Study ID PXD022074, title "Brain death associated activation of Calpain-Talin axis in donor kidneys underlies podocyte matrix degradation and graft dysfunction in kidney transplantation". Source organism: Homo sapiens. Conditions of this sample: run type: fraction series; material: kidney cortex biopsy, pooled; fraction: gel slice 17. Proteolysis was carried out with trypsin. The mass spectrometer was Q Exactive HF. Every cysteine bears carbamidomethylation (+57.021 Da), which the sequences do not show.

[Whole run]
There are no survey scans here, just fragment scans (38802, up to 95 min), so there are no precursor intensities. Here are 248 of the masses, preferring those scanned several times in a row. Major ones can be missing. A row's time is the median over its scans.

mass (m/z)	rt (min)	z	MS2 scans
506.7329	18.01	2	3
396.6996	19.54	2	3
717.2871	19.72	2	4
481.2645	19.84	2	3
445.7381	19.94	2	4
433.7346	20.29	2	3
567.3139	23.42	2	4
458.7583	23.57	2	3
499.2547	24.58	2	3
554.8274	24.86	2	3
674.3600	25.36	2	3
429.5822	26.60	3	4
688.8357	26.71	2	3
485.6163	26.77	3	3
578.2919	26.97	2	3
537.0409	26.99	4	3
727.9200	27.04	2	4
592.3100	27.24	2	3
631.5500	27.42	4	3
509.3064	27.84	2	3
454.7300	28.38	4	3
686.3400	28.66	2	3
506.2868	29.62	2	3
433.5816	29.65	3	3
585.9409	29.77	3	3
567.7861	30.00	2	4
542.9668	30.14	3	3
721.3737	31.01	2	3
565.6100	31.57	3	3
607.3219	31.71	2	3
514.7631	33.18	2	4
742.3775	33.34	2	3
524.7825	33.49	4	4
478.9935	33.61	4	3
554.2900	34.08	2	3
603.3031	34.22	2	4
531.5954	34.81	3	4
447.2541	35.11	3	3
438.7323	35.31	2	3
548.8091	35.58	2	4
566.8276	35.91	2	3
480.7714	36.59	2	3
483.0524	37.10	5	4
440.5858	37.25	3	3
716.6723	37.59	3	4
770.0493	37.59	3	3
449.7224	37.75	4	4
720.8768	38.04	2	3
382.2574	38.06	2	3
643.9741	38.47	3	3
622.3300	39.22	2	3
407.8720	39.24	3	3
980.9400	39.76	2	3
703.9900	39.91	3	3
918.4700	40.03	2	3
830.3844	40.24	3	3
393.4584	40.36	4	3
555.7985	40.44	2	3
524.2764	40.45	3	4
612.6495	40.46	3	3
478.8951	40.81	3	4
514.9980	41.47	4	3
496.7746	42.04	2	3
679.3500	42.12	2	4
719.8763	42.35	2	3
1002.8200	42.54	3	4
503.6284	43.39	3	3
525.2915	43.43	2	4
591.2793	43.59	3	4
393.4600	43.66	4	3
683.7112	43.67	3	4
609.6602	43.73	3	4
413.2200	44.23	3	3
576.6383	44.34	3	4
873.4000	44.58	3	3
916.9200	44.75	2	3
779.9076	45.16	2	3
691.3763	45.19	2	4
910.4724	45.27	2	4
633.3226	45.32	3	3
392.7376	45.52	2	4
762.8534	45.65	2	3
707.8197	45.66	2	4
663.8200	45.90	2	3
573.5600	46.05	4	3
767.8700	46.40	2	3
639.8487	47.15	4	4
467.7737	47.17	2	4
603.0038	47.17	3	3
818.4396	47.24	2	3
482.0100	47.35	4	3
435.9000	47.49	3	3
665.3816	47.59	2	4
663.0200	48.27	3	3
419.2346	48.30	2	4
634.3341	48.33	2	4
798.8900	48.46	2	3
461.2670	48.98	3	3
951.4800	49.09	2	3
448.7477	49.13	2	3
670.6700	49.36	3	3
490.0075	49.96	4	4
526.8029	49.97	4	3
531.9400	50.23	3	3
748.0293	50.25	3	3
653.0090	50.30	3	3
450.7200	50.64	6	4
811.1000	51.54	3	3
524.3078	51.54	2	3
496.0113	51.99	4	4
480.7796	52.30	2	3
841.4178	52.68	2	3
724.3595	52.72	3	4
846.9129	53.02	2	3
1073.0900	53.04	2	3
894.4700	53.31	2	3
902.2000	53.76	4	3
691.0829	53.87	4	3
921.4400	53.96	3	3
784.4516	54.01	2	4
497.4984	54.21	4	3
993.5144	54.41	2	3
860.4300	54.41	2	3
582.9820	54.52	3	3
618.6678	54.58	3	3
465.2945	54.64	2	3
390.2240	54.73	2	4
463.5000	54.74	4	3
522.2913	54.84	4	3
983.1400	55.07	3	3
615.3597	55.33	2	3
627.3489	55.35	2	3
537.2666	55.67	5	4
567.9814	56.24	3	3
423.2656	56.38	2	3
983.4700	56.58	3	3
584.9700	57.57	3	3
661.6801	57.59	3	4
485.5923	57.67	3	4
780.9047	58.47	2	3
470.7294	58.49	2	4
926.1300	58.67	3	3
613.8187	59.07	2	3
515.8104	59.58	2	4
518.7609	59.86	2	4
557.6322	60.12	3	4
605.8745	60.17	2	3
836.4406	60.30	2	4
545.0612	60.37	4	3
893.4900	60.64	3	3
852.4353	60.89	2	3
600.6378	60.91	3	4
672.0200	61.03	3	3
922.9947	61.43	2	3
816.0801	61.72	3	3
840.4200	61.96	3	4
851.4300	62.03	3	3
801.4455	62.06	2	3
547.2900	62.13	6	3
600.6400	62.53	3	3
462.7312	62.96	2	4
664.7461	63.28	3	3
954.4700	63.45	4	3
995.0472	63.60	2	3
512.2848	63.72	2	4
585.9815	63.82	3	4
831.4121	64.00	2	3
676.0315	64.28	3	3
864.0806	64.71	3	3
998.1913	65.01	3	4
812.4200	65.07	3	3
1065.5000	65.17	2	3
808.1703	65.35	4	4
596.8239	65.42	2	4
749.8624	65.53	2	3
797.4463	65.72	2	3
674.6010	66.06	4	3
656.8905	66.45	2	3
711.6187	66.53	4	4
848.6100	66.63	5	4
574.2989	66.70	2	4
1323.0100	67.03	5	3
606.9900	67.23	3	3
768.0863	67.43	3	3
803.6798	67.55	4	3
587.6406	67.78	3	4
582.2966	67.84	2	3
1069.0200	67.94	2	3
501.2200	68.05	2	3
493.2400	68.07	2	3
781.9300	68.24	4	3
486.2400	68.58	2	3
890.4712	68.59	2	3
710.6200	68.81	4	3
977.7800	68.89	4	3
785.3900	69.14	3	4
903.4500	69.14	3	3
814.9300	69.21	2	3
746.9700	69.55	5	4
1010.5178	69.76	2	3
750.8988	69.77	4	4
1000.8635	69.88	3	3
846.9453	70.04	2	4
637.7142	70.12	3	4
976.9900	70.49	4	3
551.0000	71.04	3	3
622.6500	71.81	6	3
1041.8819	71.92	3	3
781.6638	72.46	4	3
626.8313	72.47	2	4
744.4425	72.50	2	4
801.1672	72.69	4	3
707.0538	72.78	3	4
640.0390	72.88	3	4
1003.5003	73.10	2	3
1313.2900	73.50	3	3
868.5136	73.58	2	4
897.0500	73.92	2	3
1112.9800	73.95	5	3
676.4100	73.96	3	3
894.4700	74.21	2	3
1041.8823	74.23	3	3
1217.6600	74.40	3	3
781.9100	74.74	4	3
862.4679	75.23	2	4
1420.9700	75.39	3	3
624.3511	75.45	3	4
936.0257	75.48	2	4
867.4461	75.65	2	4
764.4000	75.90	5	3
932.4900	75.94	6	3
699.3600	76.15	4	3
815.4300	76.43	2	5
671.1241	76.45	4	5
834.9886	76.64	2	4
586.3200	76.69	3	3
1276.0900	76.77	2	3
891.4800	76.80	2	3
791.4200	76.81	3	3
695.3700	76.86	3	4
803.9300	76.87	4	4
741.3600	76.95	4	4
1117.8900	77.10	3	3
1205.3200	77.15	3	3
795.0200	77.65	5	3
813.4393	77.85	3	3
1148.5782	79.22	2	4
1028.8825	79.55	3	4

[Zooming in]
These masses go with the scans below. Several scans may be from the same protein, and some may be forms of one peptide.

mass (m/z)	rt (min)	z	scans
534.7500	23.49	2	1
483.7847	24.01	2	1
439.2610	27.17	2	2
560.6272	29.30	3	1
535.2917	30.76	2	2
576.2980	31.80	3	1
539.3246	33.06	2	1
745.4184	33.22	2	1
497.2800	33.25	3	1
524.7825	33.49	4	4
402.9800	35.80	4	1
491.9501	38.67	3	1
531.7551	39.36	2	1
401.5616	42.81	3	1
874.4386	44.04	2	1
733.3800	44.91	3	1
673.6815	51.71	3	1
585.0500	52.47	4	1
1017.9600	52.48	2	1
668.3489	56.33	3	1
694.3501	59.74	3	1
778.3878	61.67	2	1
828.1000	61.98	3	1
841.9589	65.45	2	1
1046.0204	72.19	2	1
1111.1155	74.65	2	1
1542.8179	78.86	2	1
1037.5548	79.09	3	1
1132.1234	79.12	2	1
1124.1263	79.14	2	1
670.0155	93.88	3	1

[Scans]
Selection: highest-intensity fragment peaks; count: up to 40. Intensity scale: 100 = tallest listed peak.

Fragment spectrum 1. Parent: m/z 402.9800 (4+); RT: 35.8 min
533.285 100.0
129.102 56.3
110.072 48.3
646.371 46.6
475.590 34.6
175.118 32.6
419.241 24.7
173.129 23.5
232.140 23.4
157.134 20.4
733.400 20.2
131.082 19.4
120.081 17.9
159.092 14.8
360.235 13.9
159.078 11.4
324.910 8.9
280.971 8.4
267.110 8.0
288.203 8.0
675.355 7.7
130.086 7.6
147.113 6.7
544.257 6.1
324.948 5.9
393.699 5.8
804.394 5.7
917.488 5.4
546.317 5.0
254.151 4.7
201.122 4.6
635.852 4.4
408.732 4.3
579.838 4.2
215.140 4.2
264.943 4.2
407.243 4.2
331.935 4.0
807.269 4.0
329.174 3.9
Suggested sequence: ALHELKLEEWKGR [0.90]
Ion assignments: y1 at 175.118 | y2 at 232.140 | y3 at 360.235 | y4 at 546.317 | y5 at 675.355 | y6 at 804.394 | y7 at 917.488 | y9++ at 579.838 | y11+++ at 475.590 | y5-H2O++ at 329.174 | y6-H2O++ at 393.699 | y10-NH3++ at 635.852 | a2 at 157.134 | immonium H at 110.072 | immonium W at 159.092

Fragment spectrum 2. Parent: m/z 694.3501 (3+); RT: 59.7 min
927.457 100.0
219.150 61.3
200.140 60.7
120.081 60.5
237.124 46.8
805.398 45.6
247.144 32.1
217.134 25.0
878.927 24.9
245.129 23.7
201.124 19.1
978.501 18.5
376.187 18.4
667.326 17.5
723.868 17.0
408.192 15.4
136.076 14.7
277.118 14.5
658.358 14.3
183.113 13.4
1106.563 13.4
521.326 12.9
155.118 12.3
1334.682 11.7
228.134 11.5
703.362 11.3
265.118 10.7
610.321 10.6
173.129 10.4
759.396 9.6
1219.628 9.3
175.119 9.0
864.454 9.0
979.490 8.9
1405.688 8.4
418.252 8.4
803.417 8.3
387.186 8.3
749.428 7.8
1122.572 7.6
Suggested sequence: NIPFYISVLEENEDSRR [0.90]
Ion assignments: y1 at 175.119 | y3 at 418.252 | y11++ at 667.326 | y12++ at 723.868 | y13++ at 805.398 | y14++ at 878.927 | y15++ at 927.457 | b2 at 228.134 | a2 at 200.140 | int(IS-CO) at 173.129 | int(IS-H2O) at 183.113 | int(IS) at 201.124 | int(PF-CO) at 217.134 | int(PF) at 245.129 | int(PFY) at 408.192 | immonium F at 120.081 | immonium Y at 136.076

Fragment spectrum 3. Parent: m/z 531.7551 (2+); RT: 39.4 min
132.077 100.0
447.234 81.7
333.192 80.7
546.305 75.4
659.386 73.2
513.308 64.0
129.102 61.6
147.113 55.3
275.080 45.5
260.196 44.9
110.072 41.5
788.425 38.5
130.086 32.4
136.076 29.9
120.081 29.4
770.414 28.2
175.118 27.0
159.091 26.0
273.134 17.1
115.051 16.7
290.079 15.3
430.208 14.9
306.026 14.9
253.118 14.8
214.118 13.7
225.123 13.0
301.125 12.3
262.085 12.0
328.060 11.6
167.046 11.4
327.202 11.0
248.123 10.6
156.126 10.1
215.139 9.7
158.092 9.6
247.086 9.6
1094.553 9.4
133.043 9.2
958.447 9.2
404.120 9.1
Suggested sequence: NCEIVNWK [0.99]
Ion assignments: y1 at 147.113 | y2 at 333.192 | y3 at 447.234 | y4 at 546.305 | y5 at 659.386 | y6 at 788.425 | b2 at 275.080 | b3 at 404.120 | y1-H2O at 129.102 | y1-NH3 at 130.086 | y3-NH3 at 430.208 | y6-H2O at 770.414 | a2 at 247.086 | int(VN) at 214.118 | int(CE-CO) at 262.085 | int(CE) at 290.079 | int(IVN) at 327.202 | immonium C(cam) at 133.043 | immonium W at 159.091

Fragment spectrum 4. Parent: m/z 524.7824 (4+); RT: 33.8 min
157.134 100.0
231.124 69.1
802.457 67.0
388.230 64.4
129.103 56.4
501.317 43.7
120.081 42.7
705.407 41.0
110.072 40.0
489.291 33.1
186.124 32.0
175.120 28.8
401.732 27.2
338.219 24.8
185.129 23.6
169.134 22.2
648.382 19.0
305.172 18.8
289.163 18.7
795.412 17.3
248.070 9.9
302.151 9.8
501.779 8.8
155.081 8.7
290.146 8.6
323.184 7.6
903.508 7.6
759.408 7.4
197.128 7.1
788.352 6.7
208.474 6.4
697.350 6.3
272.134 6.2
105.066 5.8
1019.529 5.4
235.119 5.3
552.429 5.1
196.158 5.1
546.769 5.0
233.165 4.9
Suggested sequence: ALGKHPVSCKDTPGFIVNR [0.99]
Ion assignments: y1 at 175.120 | y2 at 289.163 | y3 at 388.230 | y4 at 501.317 | y5 at 648.382 | y6 at 705.407 | y7 at 802.457 | y7++ at 401.732 | y8 at 903.508 | y12++ at 697.350 | y14++ at 795.412 | b2 at 185.129 | y2-NH3 at 272.134 | b5-H2O at 489.291 | a2 at 157.134 | int(PG) at 155.081 | int(PV-CO) at 169.134 | int(GK) at 186.124 | int(PV) at 197.128 | int(HP) at 235.119 | int(SC) at 248.070 | int(PGF) at 302.151 | int(GKH) at 323.184 | immonium H at 110.072 | immonium F at 120.081

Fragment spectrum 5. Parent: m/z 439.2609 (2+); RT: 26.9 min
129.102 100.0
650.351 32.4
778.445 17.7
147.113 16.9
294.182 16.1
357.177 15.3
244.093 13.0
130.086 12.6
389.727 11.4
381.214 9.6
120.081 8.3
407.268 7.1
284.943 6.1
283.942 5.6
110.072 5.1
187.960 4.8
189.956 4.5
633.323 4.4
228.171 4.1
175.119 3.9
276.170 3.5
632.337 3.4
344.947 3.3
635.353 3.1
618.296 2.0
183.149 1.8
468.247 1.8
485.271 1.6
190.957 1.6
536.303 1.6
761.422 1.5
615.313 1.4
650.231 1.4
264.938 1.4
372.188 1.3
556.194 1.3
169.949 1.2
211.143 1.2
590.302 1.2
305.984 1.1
Suggested sequence: VKNELFK [0.99]
Ion assignments: y1 at 147.113 | y2 at 294.182 | y3 at 407.268 | y4 at 536.303 | y5 at 650.351 | y6 at 778.445 | y6++ at 389.727 | b2 at 228.171 | y1-H2O at 129.102 | y1-NH3 at 130.086 | y2-H2O at 276.170 | y5-H2O at 632.337 | y5-NH3 at 633.323 | y6-NH3 at 761.422 | y6-NH3++ at 381.214 | b2-NH3 at 211.143 | int(NE) at 244.093 | int(NEL) at 357.177 | int(KNE) at 372.188 | int(KNEL) at 485.271 | immonium F at 120.081

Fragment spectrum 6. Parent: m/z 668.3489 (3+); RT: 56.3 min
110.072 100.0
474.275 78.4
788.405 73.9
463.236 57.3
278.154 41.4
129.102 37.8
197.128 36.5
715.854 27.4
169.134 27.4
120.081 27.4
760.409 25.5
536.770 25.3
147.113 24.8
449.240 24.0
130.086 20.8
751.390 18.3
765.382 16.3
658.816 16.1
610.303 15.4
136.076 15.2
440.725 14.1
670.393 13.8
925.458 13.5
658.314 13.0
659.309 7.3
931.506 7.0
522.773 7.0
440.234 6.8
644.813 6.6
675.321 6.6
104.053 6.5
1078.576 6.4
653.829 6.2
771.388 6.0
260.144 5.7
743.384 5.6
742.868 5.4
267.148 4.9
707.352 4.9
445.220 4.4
Suggested sequence: QDRFAGLHFFNPVPVMK [0.99]
Ion assignments: y1 at 147.113 | y2 at 278.154 | y4 at 474.275 | y6 at 670.393 | y8 at 931.506 | y9 at 1078.576 | b6 at 675.321 | b7 at 788.405 | b8 at 925.458 | b8++ at 463.236 | b9++ at 536.770 | b10++ at 610.303 | b12++ at 715.854 | b13++ at 765.382 | y1-H2O at 129.102 | y1-NH3 at 130.086 | y2-H2O at 260.144 | b11-H2O++ at 658.314 | b11-NH3++ at 658.816 | a7 at 760.409 | int(PV-CO) at 169.134 | int(PV) at 197.128 | immonium M at 104.053 | immonium H at 110.072 | immonium F at 120.081

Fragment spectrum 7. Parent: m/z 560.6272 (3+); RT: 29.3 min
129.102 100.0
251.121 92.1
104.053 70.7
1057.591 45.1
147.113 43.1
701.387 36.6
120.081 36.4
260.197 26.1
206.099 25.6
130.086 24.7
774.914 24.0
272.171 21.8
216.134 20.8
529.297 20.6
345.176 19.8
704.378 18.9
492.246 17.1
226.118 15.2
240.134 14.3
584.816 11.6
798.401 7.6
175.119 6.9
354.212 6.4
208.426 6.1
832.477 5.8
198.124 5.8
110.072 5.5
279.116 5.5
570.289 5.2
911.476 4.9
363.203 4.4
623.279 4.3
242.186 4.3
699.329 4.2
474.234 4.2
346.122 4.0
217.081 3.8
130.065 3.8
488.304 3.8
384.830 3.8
Suggested sequence: MFSKEPQKSEEVLK [0.99]
Ion assignments: y1 at 147.113 | y2 at 260.197 | y4 at 488.304 | y6 at 704.378 | y7 at 832.477 | y9 at 1057.591 | y9++ at 529.297 | y12++ at 701.387 | y13++ at 774.914 | b2 at 279.116 | b5 at 623.279 | y1-H2O at 129.102 | y1-NH3 at 130.086 | y2-H2O at 242.186 | y10-H2O++ at 584.816 | a2 at 251.121 | int(PQ-CO) at 198.124 | int(SK) at 216.134 | int(SE) at 217.081 | int(PQ) at 226.118 | int(SKE) at 345.176 | int(SEE) at 346.122 | int(PQK) at 354.212 | int(FSK) at 363.203 | int(FSKE) at 492.246 | int(PQKSE) at 570.289 | int(PQKSEE) at 699.329 | immonium M at 104.053 | immonium F at 120.081

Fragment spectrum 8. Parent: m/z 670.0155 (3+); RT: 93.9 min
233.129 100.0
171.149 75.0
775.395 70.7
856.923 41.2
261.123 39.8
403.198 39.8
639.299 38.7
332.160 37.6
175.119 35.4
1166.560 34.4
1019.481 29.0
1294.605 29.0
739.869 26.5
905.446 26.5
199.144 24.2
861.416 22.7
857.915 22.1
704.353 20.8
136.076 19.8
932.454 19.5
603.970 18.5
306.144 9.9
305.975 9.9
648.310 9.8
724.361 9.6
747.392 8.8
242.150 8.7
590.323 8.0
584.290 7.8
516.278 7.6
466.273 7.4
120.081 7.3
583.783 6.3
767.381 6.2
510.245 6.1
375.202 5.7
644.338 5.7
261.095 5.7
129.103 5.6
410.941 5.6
Suggested sequence: VVPYAAIQFSAHEEYKR [0.99]
Ion assignments: y1 at 175.119 | y3 at 466.273 | y5 at 724.361 | y6 at 861.416 | y7 at 932.454 | y8 at 1019.481 | y8++ at 510.245 | y9 at 1166.560 | y9++ at 583.783 | y10 at 1294.605 | y11++ at 704.353 | y12++ at 739.869 | y13++ at 775.395 | y14++ at 856.923 | y15++ at 905.446 | y15+++ at 603.970 | b2 at 199.144 | y10-NH3++ at 639.299 | a2 at 171.149 | int(PY-CO) at 233.129 | int(IQ) at 242.150 | int(PY) at 261.123 | int(YAA) at 306.144 | int(PYA) at 332.160 | int(PYAA) at 403.198 | int(PYAAI) at 516.278 | int(PYAAIQ) at 644.338 | immonium F at 120.081 | immonium Y at 136.076 | y9++ isotope at 584.290

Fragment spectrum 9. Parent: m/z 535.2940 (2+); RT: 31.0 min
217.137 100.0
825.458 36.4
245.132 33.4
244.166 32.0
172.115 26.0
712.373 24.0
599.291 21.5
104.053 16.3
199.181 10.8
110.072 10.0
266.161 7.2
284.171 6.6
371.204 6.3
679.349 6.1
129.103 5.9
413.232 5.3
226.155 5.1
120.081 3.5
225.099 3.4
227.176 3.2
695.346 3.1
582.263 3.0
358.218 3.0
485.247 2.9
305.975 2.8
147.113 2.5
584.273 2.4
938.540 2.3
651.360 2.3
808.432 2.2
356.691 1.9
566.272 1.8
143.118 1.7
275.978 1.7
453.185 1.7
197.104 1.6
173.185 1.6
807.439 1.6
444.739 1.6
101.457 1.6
Suggested sequence: MILLNNSHK [0.99]
Ion assignments: y1 at 147.113 | y2 at 284.171 | y3 at 371.204 | y4 at 485.247 | y5 at 599.291 | y6 at 712.373 | y6++ at 356.691 | y7 at 825.458 | y7++ at 413.232 | y8 at 938.540 | b2 at 245.132 | b3 at 358.218 | y1-H2O at 129.103 | y2-H2O at 266.161 | y5-NH3 at 582.263 | y6-NH3 at 695.346 | y7-H2O at 807.439 | y7-NH3 at 808.432 | a2 at 217.137 | int(SH-CO) at 197.104 | int(IL-CO) at 199.181 | int(SH) at 225.099 | int(IL) at 227.176 | int(NNSH) at 453.185 | immonium M at 104.053 | immonium H at 110.072

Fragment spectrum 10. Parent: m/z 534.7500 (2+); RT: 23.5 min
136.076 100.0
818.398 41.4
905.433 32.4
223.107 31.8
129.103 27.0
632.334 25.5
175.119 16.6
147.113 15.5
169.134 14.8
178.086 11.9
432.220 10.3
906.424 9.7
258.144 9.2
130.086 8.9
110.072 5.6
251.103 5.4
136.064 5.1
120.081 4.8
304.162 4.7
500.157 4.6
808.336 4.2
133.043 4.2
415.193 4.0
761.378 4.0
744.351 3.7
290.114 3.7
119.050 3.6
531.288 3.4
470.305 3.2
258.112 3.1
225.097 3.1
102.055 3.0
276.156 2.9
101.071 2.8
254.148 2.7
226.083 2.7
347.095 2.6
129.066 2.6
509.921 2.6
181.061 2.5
Suggested sequence: YSGETVQER [0.99]
Ion assignments: y1 at 175.119 | y2 at 304.162 | y3 at 432.220 | y4 at 531.288 | y5 at 632.334 | y6 at 761.378 | y7 at 818.398 | y8 at 905.433 | b2 at 251.103 | y3-NH3 at 415.193 | y6-NH3 at 744.351 | b3-H2O at 290.114 | a2 at 223.107 | immonium Q at 101.071 | immonium E at 102.055 | immonium Y at 136.076

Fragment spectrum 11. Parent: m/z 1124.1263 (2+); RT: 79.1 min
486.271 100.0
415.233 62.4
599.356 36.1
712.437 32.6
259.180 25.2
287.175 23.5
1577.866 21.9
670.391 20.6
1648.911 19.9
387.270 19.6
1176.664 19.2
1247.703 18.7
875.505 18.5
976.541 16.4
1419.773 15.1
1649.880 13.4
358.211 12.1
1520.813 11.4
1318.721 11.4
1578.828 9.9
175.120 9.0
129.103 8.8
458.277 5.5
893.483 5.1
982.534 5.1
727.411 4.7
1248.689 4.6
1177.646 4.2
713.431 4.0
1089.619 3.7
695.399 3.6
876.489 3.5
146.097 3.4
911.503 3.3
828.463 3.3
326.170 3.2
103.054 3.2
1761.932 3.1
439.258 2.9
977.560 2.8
Suggested sequence: [Delta:H(2)C(2)]-LFAGALAGTTAASLTYPLDLVR [0.90]
Ion assignments: y1 at 175.120 | y3 at 387.270 | y6 at 712.437 | y7 at 875.505 | y8 at 976.541 | y9 at 1089.619 | y10 at 1176.664 | y11 at 1247.703 | y12 at 1318.721 | y13 at 1419.773 | y14 at 1520.813 | y15 at 1577.866 | y16 at 1648.911 | b2 at 287.175 | b3 at 358.211 | b4 at 415.233 | b5 at 486.271 | b6 at 599.356 | b7 at 670.391 | b8 at 727.411 | b9 at 828.463 | y6-NH3 at 695.399 | b10-H2O at 911.503 | b11-H2O at 982.534 | a2 at 259.180 | a5 at 458.277 | int(PLD) at 326.170

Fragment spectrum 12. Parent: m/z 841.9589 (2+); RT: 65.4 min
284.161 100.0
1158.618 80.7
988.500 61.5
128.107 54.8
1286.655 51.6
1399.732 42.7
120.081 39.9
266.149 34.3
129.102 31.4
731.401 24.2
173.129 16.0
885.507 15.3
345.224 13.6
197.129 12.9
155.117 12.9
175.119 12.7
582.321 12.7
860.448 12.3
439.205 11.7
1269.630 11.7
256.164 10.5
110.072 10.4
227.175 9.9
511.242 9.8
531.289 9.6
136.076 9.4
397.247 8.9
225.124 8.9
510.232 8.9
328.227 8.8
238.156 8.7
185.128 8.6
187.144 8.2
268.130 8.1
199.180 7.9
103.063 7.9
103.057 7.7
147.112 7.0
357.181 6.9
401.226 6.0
Suggested sequence: [Acetyl]-LQIQGLQESLGEGIR [0.80]
Ion assignments: y1 at 175.119 | y3 at 345.224 | y5 at 531.289 | y7 at 731.401 | y8 at 860.448 | y9 at 988.500 | y11 at 1158.618 | y12 at 1286.655 | y13 at 1399.732 | b2 at 284.161 | b3 at 397.247 | b5 at 582.321 | y12-NH3 at 1269.630 | b2-H2O at 266.149 | a1 at 128.107 | a2 at 256.164

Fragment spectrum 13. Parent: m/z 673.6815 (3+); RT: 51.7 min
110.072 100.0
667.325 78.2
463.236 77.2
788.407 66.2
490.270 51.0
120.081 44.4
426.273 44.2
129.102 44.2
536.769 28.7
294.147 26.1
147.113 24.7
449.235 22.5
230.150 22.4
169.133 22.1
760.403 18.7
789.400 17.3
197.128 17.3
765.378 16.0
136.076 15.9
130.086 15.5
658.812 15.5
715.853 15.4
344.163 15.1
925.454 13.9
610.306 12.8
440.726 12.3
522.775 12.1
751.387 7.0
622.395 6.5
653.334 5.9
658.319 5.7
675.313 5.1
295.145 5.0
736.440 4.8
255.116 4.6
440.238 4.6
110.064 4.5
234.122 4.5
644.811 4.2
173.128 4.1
Against scan 6, this peptide measures about 16.00 Da heavier. The peaks in common include that scan's b7, b8, b8++, b9++, b10++, b12++, b13++ and y1. Moved by the same mass: that scan's y2 to 294.147, y4 to 490.270.
Suggested sequence: QDRFAGLHFFNPVPVM[Oxidation]K [0.99]
Ion assignments: y1 at 147.113 | y2 at 294.147 | y4 at 490.270 | b6 at 675.313 | b7 at 788.407 | b8 at 925.454 | b8++ at 463.236 | b9++ at 536.769 | b10++ at 610.306 | b11++ at 667.325 | b12++ at 715.853 | b13++ at 765.378 | y1-H2O at 129.102 | y1-NH3 at 130.086 | y2-CH4SO at 230.150 | y4-CH4SO at 426.273 | y6-CH4SO at 622.395 | y7-CH4SO at 736.440 | b11-H2O++ at 658.319 | b11-NH3++ at 658.812 | int(PV-CO) at 169.133 | int(PV) at 197.128 | int(FF) at 295.145 | int(PVM[Oxidation]) at 344.163 | immonium H at 110.072 | immonium F at 120.081

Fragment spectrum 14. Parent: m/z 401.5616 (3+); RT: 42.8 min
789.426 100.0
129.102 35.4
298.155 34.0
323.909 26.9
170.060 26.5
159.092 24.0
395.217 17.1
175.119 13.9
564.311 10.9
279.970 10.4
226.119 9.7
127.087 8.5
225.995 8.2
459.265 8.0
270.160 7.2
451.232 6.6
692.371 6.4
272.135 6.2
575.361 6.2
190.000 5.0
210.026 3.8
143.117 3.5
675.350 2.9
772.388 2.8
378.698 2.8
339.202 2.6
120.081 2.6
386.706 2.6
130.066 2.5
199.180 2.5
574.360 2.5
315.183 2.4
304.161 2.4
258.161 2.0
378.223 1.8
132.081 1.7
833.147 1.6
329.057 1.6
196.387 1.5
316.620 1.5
Suggested sequence: VWKPQLFER [0.99]
Ion assignments: y1 at 175.119 | y2 at 304.161 | y3 at 451.232 | y3++ at 226.119 | y4 at 564.311 | y5 at 692.371 | y6 at 789.426 | y6++ at 395.217 | y7++ at 459.265 | y5-NH3 at 675.350 | y6-NH3++ at 386.706 | a2 at 258.161 | int(WK) at 315.183 | int(PQL) at 339.202 | immonium F at 120.081 | immonium W at 159.092

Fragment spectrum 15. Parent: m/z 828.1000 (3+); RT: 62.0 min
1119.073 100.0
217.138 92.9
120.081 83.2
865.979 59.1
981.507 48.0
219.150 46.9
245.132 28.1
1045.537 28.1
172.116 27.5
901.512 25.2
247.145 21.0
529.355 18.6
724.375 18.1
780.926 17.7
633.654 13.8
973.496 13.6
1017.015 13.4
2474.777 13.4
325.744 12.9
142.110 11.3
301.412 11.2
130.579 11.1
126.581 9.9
Suggested sequence: MIFGACAGLIGQSASYPLDVVRR isolated at M+1 [0.90]
Ion assignments: y4 at 529.355 | y13++ at 724.375 | y14++ at 780.926 | y16++ at 865.979 | y17++ at 901.512 | y18++ at 981.507 | y19++ at 1017.015 | y20++ at 1045.537 | y21++ at 1119.073 | b2 at 245.132 | a2 at 217.138 | immonium F at 120.081

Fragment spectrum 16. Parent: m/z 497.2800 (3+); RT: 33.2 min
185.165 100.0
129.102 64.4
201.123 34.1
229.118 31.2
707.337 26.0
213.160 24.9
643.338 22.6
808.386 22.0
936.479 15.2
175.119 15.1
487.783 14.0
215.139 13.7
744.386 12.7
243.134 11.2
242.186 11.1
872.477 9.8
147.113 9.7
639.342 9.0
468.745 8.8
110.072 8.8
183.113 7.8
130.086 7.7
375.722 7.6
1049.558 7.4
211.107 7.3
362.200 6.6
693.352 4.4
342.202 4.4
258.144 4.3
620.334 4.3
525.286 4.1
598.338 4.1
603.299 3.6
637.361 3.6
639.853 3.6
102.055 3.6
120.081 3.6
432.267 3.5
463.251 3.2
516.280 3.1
Suggested sequence: LVEVIKTPM[Oxidation]TSQK [0.99]
Ion assignments: y1 at 147.113 | y3 at 362.200 | y4 at 463.251 | y6 at 707.337 | y7 at 808.386 | y8 at 936.479 | y8++ at 468.745 | y9 at 1049.558 | y9++ at 525.286 | y11++ at 639.342 | b2 at 213.160 | b3 at 342.202 | y1-H2O at 129.102 | y1-NH3 at 130.086 | y2-NH3 at 258.144 | y6-CH4SO at 643.338 | y7-CH4SO at 744.386 | y8-CH4SO at 872.477 | y9-H2O++ at 516.280 | b8-NH3++ at 432.267 | a2 at 185.165 | int(VE-CO) at 201.123 | int(VE-H2O) at 211.107 | int(VE) at 229.118 | int(IK) at 242.186 | immonium E at 102.055

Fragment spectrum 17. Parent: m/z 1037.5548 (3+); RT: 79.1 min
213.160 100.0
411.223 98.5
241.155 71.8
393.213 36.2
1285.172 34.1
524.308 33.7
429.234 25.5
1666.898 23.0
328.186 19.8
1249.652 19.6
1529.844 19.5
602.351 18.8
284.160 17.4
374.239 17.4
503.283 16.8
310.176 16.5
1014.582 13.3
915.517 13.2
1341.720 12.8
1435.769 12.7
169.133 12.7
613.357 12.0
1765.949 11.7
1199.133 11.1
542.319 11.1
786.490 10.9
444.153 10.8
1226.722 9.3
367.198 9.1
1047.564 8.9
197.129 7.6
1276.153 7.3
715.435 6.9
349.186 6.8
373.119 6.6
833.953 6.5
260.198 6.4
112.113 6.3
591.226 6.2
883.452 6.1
Suggested sequence: [Delta:H(2)C(2)]-TLSTIATSTDAASVVHSTDLVVEAIVENLK [0.80]
Ion assignments: y2 at 260.198 | y3 at 374.239 | y4 at 503.283 | y5 at 602.351 | y6 at 715.435 | y8 at 915.517 | y9 at 1014.582 | y11 at 1226.722 | y14 at 1529.844 | y15 at 1666.898 | y15++ at 833.953 | y16 at 1765.949 | y20++ at 1047.564 | y23++ at 1199.133 | y24++ at 1249.652 | y25++ at 1285.172 | y26++ at 1341.720 | y28++ at 1435.769 | b2 at 241.155 | b3 at 328.186 | b4 at 429.234 | b5 at 542.319 | b6 at 613.357 | y25-H2O++ at 1276.153 | b3-H2O at 310.176 | b4-H2O at 411.223 | b5-H2O at 524.308 | a2 at 213.160

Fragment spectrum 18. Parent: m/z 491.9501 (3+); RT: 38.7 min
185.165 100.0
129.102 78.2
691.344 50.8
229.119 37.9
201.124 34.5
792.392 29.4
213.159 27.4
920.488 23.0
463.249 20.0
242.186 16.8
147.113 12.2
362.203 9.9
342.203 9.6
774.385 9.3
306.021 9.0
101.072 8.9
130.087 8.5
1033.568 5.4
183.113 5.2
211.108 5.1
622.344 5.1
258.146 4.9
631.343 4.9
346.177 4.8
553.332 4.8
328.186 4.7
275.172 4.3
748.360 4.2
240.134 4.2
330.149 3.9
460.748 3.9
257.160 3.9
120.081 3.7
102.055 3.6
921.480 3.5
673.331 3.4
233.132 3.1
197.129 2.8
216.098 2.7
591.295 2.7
Relative to scan 16, the neutral mass is about 15.99 Da lighter. Shared peaks include scan 16's b2, b3, y1, y3 and y4. Shifted by that mass, divided by the ion's charge: that scan's y6 to 691.344, y7 to 792.392, y8 to 920.488, y8++ to 460.748, y9 to 1033.568.
Suggested sequence: LVEVIKTPMTSQK [0.99]
Ion assignments: y1 at 147.113 | y2 at 275.172 | y3 at 362.203 | y4 at 463.249 | y6 at 691.344 | y6++ at 346.177 | y7 at 792.392 | y8 at 920.488 | y8++ at 460.748 | y9 at 1033.568 | y11++ at 631.343 | b2 at 213.159 | b3 at 342.203 | y1-H2O at 129.102 | y1-NH3 at 130.087 | y2-H2O at 257.160 | y2-NH3 at 258.146 | y6-H2O at 673.331 | y7-H2O at 774.385 | y11-H2O++ at 622.344 | a2 at 185.165 | int(VE-CO) at 201.124 | int(VE-H2O) at 211.108 | int(SQ) at 216.098 | int(VE) at 229.119 | int(IK) at 242.186 | int(VEV) at 328.186 | int(TPM) at 330.149 | immonium Q at 101.072 | immonium E at 102.055

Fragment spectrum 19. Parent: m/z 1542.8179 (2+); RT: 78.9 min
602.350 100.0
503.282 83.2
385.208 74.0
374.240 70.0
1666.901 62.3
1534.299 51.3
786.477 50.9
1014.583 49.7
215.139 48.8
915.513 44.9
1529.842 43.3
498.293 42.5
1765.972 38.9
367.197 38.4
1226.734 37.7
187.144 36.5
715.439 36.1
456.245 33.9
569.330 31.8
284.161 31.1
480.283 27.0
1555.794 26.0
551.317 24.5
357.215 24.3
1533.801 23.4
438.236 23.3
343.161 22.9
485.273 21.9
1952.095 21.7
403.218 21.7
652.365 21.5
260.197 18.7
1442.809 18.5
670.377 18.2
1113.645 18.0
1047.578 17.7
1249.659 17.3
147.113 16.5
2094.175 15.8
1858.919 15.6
Suggested sequence: TLSTIATSTDAASVVHSTDLVVEAIVENLK [0.99]
Ion assignments: y1 at 147.113 | y2 at 260.197 | y3 at 374.240 | y4 at 503.282 | y5 at 602.350 | y6 at 715.439 | y7 at 786.477 | y8 at 915.513 | y9 at 1014.583 | y10 at 1113.645 | y11 at 1226.734 | y13 at 1442.809 | y14 at 1529.842 | y15 at 1666.901 | y16 at 1765.972 | y18 at 1952.095 | y20 at 2094.175 | y20++ at 1047.578 | y24++ at 1249.659 | b2 at 215.139 | b4 at 403.218 | b16 at 1555.794 | b19 at 1858.919 | y3-NH3 at 357.215 | y4-H2O at 485.273 | b3-H2O at 284.161 | b4-H2O at 385.208 | b5-H2O at 498.293 | b6-H2O at 569.330 | b7-H2O at 670.377 | a2 at 187.144 | parent-H2O++ at 1533.801 | parent-NH3++ at 1534.299 | int(VEN) at 343.161 | int(IVEN) at 456.245

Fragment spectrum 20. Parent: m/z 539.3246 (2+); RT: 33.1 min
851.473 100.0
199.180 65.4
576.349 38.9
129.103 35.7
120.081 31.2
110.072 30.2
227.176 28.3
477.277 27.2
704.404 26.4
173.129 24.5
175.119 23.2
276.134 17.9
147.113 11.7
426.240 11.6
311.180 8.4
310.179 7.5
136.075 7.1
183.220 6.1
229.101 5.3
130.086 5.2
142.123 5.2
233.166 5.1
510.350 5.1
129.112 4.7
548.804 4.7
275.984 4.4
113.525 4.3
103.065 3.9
Suggested sequence: IIFQVSSKR [0.99]
Ion assignments: y1 at 175.119 | y4 at 477.277 | y5 at 576.349 | y6 at 704.404 | y7 at 851.473 | y7++ at 426.240 | b2 at 227.176 | a2 at 199.180 | int(FQ) at 276.134 | immonium F at 120.081 | immonium R at 129.112

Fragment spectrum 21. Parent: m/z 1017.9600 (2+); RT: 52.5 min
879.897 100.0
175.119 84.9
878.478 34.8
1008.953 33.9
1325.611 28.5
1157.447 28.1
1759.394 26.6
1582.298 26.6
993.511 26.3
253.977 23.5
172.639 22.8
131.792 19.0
Suggested sequence: FEAMERYDDAIQLYDR [0.90]
Ion assignments: y1 at 175.119 | y7 at 878.478 | y8 at 993.511 | y14++ at 879.897 | b9 at 1157.447 | parent-H2O++ at 1008.953

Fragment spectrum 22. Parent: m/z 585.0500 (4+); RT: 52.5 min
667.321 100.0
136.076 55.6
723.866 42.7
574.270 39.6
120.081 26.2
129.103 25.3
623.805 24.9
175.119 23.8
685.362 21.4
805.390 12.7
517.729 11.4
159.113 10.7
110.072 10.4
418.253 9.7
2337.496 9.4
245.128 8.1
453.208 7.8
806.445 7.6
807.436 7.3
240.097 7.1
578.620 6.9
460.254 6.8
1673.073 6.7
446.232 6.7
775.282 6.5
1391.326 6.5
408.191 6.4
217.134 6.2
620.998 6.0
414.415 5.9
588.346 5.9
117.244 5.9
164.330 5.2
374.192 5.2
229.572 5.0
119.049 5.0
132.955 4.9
Compared with scan 2, this peptide measures about 256.14 Da heavier. The peaks in common include scan 2's y1, y3, y11++, y12++ and y13++.
Suggested sequence: QKNIPFYISVLEENEDSRR [0.99]
Ion assignments: y1 at 175.119 | y3 at 418.253 | y7++ at 453.208 | y8++ at 517.729 | y9++ at 574.270 | y10++ at 623.805 | y11++ at 667.321 | y12++ at 723.866 | y13++ at 805.390 | b2-H2O++ at 120.081 | int(PF-CO) at 217.134 | int(PF) at 245.128 | int(PFY) at 408.191 | immonium Y at 136.076

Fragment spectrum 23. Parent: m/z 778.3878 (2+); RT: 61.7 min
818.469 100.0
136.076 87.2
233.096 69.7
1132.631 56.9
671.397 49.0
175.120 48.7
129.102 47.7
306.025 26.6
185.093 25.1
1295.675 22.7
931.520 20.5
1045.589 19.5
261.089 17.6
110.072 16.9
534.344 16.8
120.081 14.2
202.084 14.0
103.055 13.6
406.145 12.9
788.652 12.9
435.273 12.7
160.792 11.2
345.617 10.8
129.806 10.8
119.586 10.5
Suggested sequence: EMYSNIFHVFIR [0.99]
Ion assignments: y1 at 175.120 | y3 at 435.273 | y4 at 534.344 | y5 at 671.397 | y6 at 818.469 | y8 at 1045.589 | y9 at 1132.631 | y10 at 1295.675 | b2 at 261.089 | b3-H2O at 406.145 | a2 at 233.096 | int(SN) at 202.084 | immonium H at 110.072 | immonium F at 120.081 | immonium Y at 136.076

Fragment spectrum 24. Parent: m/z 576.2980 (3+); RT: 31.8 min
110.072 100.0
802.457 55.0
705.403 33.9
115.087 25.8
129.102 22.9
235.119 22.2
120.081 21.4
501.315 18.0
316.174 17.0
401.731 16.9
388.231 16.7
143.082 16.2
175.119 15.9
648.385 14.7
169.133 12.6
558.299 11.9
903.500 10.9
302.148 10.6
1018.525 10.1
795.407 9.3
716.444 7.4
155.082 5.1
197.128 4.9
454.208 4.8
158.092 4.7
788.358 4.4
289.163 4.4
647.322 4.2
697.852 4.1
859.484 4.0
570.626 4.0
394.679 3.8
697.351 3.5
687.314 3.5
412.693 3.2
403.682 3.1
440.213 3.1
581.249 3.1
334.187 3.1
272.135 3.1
Compared with scan 4, the neutral mass is about 369.23 Da lighter. Recurring here: scan 4's y4, y5, y6, y7, y7++, y8, y12++ and y14++.
Suggested sequence: HPVSCKDTPGFIVNR [0.90]
Ion assignments: y1 at 175.119 | y2 at 289.163 | y3 at 388.231 | y4 at 501.315 | y5 at 648.385 | y6 at 705.403 | y7 at 802.457 | y7++ at 401.731 | y8 at 903.500 | y9 at 1018.525 | y12++ at 697.351 | y14++ at 795.407 | b2 at 235.119 | b3 at 334.187 | b5 at 581.249 | b7++ at 412.693 | y1-NH3 at 158.092 | y2-NH3 at 272.135 | b3-H2O at 316.174 | b7-H2O++ at 403.682 | b8-H2O++ at 454.208 | parent-NH3+++ at 570.626 | int(PG) at 155.082 | int(PV-CO) at 169.133 | int(PV) at 197.128 | int(PGF) at 302.148 | int(PVSCKD) at 687.314 | immonium H at 110.072 | immonium F at 120.081 | y12++ isotope at 697.852

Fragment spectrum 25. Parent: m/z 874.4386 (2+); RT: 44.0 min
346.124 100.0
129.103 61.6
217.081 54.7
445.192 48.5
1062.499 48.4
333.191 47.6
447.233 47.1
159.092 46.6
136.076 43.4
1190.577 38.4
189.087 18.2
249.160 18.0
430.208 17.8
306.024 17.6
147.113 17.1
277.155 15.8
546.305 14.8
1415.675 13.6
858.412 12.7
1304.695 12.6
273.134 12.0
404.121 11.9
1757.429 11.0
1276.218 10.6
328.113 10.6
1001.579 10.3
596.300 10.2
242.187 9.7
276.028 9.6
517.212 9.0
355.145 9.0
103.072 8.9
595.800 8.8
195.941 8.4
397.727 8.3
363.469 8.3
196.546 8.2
Against scan 3, the neutral mass is about 685.37 Da heavier. Shared peaks include that scan's y1, y2, y3 and y4.
Suggested sequence: SEEVLKNCEIVNWK [0.99]
Ion assignments: y1 at 147.113 | y2 at 333.191 | y3 at 447.233 | y4 at 546.305 | y8 at 1062.499 | y9++ at 595.800 | b2 at 217.081 | b3 at 346.124 | b4 at 445.192 | b12 at 1415.675 | y1-H2O at 129.103 | y3-NH3 at 430.208 | b3-H2O at 328.113 | a2 at 189.087 | int(LK) at 242.187 | int(NCE) at 404.121 | immonium W at 159.092 | y9++ isotope at 596.300

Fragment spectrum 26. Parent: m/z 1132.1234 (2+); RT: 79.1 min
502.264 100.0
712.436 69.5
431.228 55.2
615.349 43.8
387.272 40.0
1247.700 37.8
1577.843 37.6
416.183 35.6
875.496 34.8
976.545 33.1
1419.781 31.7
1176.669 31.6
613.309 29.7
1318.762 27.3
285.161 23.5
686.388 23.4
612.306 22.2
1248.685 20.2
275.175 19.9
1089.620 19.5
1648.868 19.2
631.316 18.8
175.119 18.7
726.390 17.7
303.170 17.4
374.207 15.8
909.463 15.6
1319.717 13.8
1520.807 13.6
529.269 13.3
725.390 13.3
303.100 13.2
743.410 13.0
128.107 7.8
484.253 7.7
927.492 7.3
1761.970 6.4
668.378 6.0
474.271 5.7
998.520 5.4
Compared with scan 11, the neutral mass is about 15.99 Da heavier. Recurring here: scan 11's y6, y7, y8, y9, y10, y11, y13 and y15. Moved by the same mass: that scan's b2 to 303.170, b3 to 374.207, b4 to 431.228, b5 to 502.264, b6 to 615.349.
Suggested sequence: [Acetyl]-LFAGALAGTTAASLTYPLDLVR [0.90]
Ion assignments: y1 at 175.119 | y3 at 387.272 | y6 at 712.436 | y7 at 875.496 | y8 at 976.545 | y9 at 1089.620 | y10 at 1176.669 | y11 at 1247.700 | y13 at 1419.781 | y15 at 1577.843 | b2 at 303.170 | b3 at 374.207 | b4 at 431.228 | b5 at 502.264 | b6 at 615.349 | b7 at 686.388 | b8 at 743.410 | b17 at 1648.868 | b2-H2O at 285.161 | b5-H2O at 484.253 | b7-H2O at 668.378 | b8-H2O at 725.390 | b10-H2O at 927.492 | b11-H2O at 998.520 | a1 at 128.107 | a2 at 275.175 | a5 at 474.271

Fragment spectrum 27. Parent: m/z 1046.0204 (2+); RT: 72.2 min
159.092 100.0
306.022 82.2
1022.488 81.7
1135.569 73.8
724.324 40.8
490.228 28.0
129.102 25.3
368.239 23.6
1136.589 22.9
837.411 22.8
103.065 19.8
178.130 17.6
Suggested sequence: GLWGGEGWILGQIYANNDK [0.90]
Ion assignments: y4 at 490.228 | y6 at 724.324 | y7 at 837.411 | y9 at 1022.488 | y10 at 1135.569 | y1-H2O at 129.102 | immonium W at 159.092

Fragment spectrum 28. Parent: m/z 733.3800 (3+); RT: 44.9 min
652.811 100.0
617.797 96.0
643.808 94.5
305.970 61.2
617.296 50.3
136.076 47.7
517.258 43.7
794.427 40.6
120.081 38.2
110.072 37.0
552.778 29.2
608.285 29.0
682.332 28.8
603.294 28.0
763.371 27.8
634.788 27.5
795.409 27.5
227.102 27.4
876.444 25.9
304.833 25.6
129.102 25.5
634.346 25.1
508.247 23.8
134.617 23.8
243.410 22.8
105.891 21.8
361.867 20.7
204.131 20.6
Suggested sequence: EGPVRLHEDAEAVLSSSVSSK isolated at M+1 [0.90]
Ion assignments: y8 at 794.427 | b9++ at 517.258 | b10++ at 552.778 | b11++ at 617.296 | b12++ at 652.811 | y1-H2O at 129.102 | b9-H2O++ at 508.247 | b11-H2O++ at 608.285 | b12-H2O++ at 643.808 | immonium H at 110.072 | b11++ isotope at 617.797

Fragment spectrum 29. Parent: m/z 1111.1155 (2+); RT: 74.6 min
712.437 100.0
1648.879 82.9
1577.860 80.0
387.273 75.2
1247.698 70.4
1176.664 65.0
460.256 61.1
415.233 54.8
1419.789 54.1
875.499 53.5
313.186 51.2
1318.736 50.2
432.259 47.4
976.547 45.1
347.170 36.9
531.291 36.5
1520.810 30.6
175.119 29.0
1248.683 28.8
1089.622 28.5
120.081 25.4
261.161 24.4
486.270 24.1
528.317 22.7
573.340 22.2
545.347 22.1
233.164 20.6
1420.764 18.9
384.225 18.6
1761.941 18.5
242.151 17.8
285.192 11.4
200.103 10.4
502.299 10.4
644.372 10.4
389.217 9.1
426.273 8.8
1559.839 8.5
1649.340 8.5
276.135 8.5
Compared with scan 11, the neutral mass is about 26.02 Da lighter. Recurring here: scan 11's y8, y9, y10, y11, y12, y13, y15 and y16. Moved by the same mass: that scan's b2 to 261.161, b4 to 389.217, b5 to 460.256, b6 to 573.340, b7 to 644.372.
Suggested sequence: LFAGALAGTTAASLTYPLDLVR [0.99]
Ion assignments: y1 at 175.119 | y3 at 387.273 | y4 at 502.299 | y6 at 712.437 | y7 at 875.499 | y8 at 976.547 | y9 at 1089.622 | y10 at 1176.664 | y11 at 1247.698 | y12 at 1318.736 | y13 at 1419.789 | y15 at 1577.860 | y16 at 1648.879 | b2 at 261.161 | b4 at 389.217 | b5 at 460.256 | b6 at 573.340 | b7 at 644.372 | y15-H2O at 1559.839 | a2 at 233.164 | a5 at 432.259 | a6 at 545.347 | int(AGA) at 200.103 | int(GAL) at 242.151 | int(FAG) at 276.135 | int(AGAL) at 313.186 | int(FAGA) at 347.170 | immonium F at 120.081

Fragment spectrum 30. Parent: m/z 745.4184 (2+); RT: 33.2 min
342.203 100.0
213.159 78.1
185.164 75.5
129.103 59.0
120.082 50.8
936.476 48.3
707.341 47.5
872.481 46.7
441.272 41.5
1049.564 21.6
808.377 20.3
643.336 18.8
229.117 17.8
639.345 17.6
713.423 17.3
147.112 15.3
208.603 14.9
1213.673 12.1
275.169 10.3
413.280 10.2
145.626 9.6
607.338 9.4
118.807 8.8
Same neutral mass as scan 16, in a different charge state and at about the same time. Shared peaks include that scan's b2, b3, y1, y6, y7, y8, y9 and y11++.
Suggested sequence: LVEVIKTPM[Oxidation]TSQK [0.99]
Ion assignments: y1 at 147.112 | y2 at 275.169 | y6 at 707.341 | y7 at 808.377 | y8 at 936.476 | y9 at 1049.564 | y11++ at 639.345 | b2 at 213.159 | b3 at 342.203 | b4 at 441.272 | y1-H2O at 129.103 | y6-CH4SO at 643.336 | y8-CH4SO at 872.481 | y11-CH4SO at 1213.673 | y11-CH4SO++ at 607.338 | a2 at 185.164 | parent-CH4SO++ at 713.423 | int(VE) at 229.117

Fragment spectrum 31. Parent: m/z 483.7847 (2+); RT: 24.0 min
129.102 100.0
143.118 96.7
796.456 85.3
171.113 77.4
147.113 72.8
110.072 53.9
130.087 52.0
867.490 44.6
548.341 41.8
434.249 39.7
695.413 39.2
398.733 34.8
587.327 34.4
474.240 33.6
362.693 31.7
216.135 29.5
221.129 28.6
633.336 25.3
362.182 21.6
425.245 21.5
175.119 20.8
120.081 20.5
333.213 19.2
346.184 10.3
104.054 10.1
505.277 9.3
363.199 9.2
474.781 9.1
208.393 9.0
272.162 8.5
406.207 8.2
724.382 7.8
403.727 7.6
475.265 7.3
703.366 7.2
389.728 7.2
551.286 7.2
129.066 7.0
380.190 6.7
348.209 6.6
Suggested sequence: VATFSKSVK [0.99]
Ion assignments: y1 at 147.113 | y3 at 333.213 | y5 at 548.341 | y6 at 695.413 | y6++ at 348.209 | y7 at 796.456 | y7++ at 398.733 | y8 at 867.490 | y8++ at 434.249 | b2 at 171.113 | b3 at 272.162 | y1-H2O at 129.102 | y1-NH3 at 130.087 | y7-H2O++ at 389.728 | y8-H2O++ at 425.245 | a2 at 143.118 | parent-H2O++ at 474.781 | parent-NH3++ at 475.265 | int(SK) at 216.135 | immonium F at 120.081
Probable co-eluting peptide: ELHIQGNR [z=2] - y1 at 175.119 | y3 at 346.184 | b3 at 380.190 | y4 at 474.240 | y5 at 587.327 | y6 at 724.382

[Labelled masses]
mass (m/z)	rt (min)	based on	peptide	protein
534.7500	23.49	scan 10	YSGETVQER	TIMMDC1
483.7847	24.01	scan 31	VATFSKSVK	GLYATL1
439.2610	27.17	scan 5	VKNELFK	HADH
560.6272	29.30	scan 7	MFSKEPQKSEEVLK	GLYATL1
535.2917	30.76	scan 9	MILLNNSHK	GLYATL1
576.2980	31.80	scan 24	HPVSCKDTPGFIVNR	HADH
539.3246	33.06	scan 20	IIFQVSSKR	SLC25A42
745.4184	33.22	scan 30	LVEVIKTPM[Oxidation]TSQK	HADH
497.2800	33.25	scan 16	LVEVIKTPM[Oxidation]TSQK	HADH
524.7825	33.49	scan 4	ALGKHPVSCKDTPGFIVNR	HADH
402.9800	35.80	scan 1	ALHELKLEEWKGR	TIMMDC1
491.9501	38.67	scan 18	LVEVIKTPMTSQK	HADH
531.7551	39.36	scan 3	NCEIVNWK	GLYATL1
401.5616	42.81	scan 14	VWKPQLFER	MRPL28
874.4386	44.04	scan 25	SEEVLKNCEIVNWK	GLYATL1
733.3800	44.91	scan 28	EGPVRLHEDAEAVLSSSVSSK isolated at M+1	SLC25A42
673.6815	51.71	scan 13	QDRFAGLHFFNPVPVM[Oxidation]K	HADH
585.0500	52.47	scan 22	QKNIPFYISVLEENEDSRR	GLYATL1
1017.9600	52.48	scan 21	FEAMERYDDAIQLYDR	EMC2
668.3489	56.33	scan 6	QDRFAGLHFFNPVPVMK	HADH
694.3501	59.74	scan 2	NIPFYISVLEENEDSRR	GLYATL1
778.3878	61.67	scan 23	EMYSNIFHVFIR	SLC25A42
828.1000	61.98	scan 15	MIFGACAGLIGQSASYPLDVVRR isolated at M+1	SLC25A42
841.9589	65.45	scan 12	[Acetyl]-LQIQGLQESLGEGIR (uncertain)	GLYATL1, if the peptide is right
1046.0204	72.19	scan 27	GLWGGEGWILGQIYANNDK	MRPL28
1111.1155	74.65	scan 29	LFAGALAGTTAASLTYPLDLVR	SLC25A42
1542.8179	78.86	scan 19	TLSTIATSTDAASVVHSTDLVVEAIVENLK	HADH
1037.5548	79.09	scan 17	[Delta:H(2)C(2)]-TLSTIATSTDAASVVHSTDLVVEAIVENLK (uncertain)	HADH, if the peptide is right
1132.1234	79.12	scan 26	[Acetyl]-LFAGALAGTTAASLTYPLDLVR	SLC25A42
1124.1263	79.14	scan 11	[Delta:H(2)C(2)]-LFAGALAGTTAASLTYPLDLVR	SLC25A42
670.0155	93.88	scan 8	VVPYAAIQFSAHEEYKR	SLC25A42

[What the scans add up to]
- Scans 1 and 10: 2 peptides of Complex I assembly factor TIMMDC1, mitochondrial (TIMMDC1, Q9NPL8). These scans cover residues 212-220 and 227-239 of its 285 residues.
- Scans 2, 3, 7, 9, 22, 25 and 31: 7 peptides of Glycine N-acyltransferase-like protein 1 (GLYATL1, Q969I3). These scans cover residues 1-9, 77-98, 116-124 and 257-275 of its 302 residues. Scan 12 may belong here too.
- Scans 4, 5, 6, 13, 16, 18, 19, 24 and 30: 6 peptides of Hydroxyacyl-coenzyme A dehydrogenase, mitochondrial (HADH, Q16836). These scans cover residues 96-132, 163-192 and 203-221 of its 314 residues. Scan 17 may belong here too.
- Scans 8, 11, 15, 20, 23, 26, 28 and 29: 6 peptides of Mitochondrial coenzyme A transporter SLC25A42 (SLC25A42, Q86VD7). These scans cover residues 7-27, 59-67, 100-116, 135-156, 165-176 and 230-252 of its 318 residues.
- Scans 14 and 27: 2 peptides of Large ribosomal subunit protein bL28m (MRPL28, Q13084). These scans cover residues 78-96 and 104-112 of its 256 residues.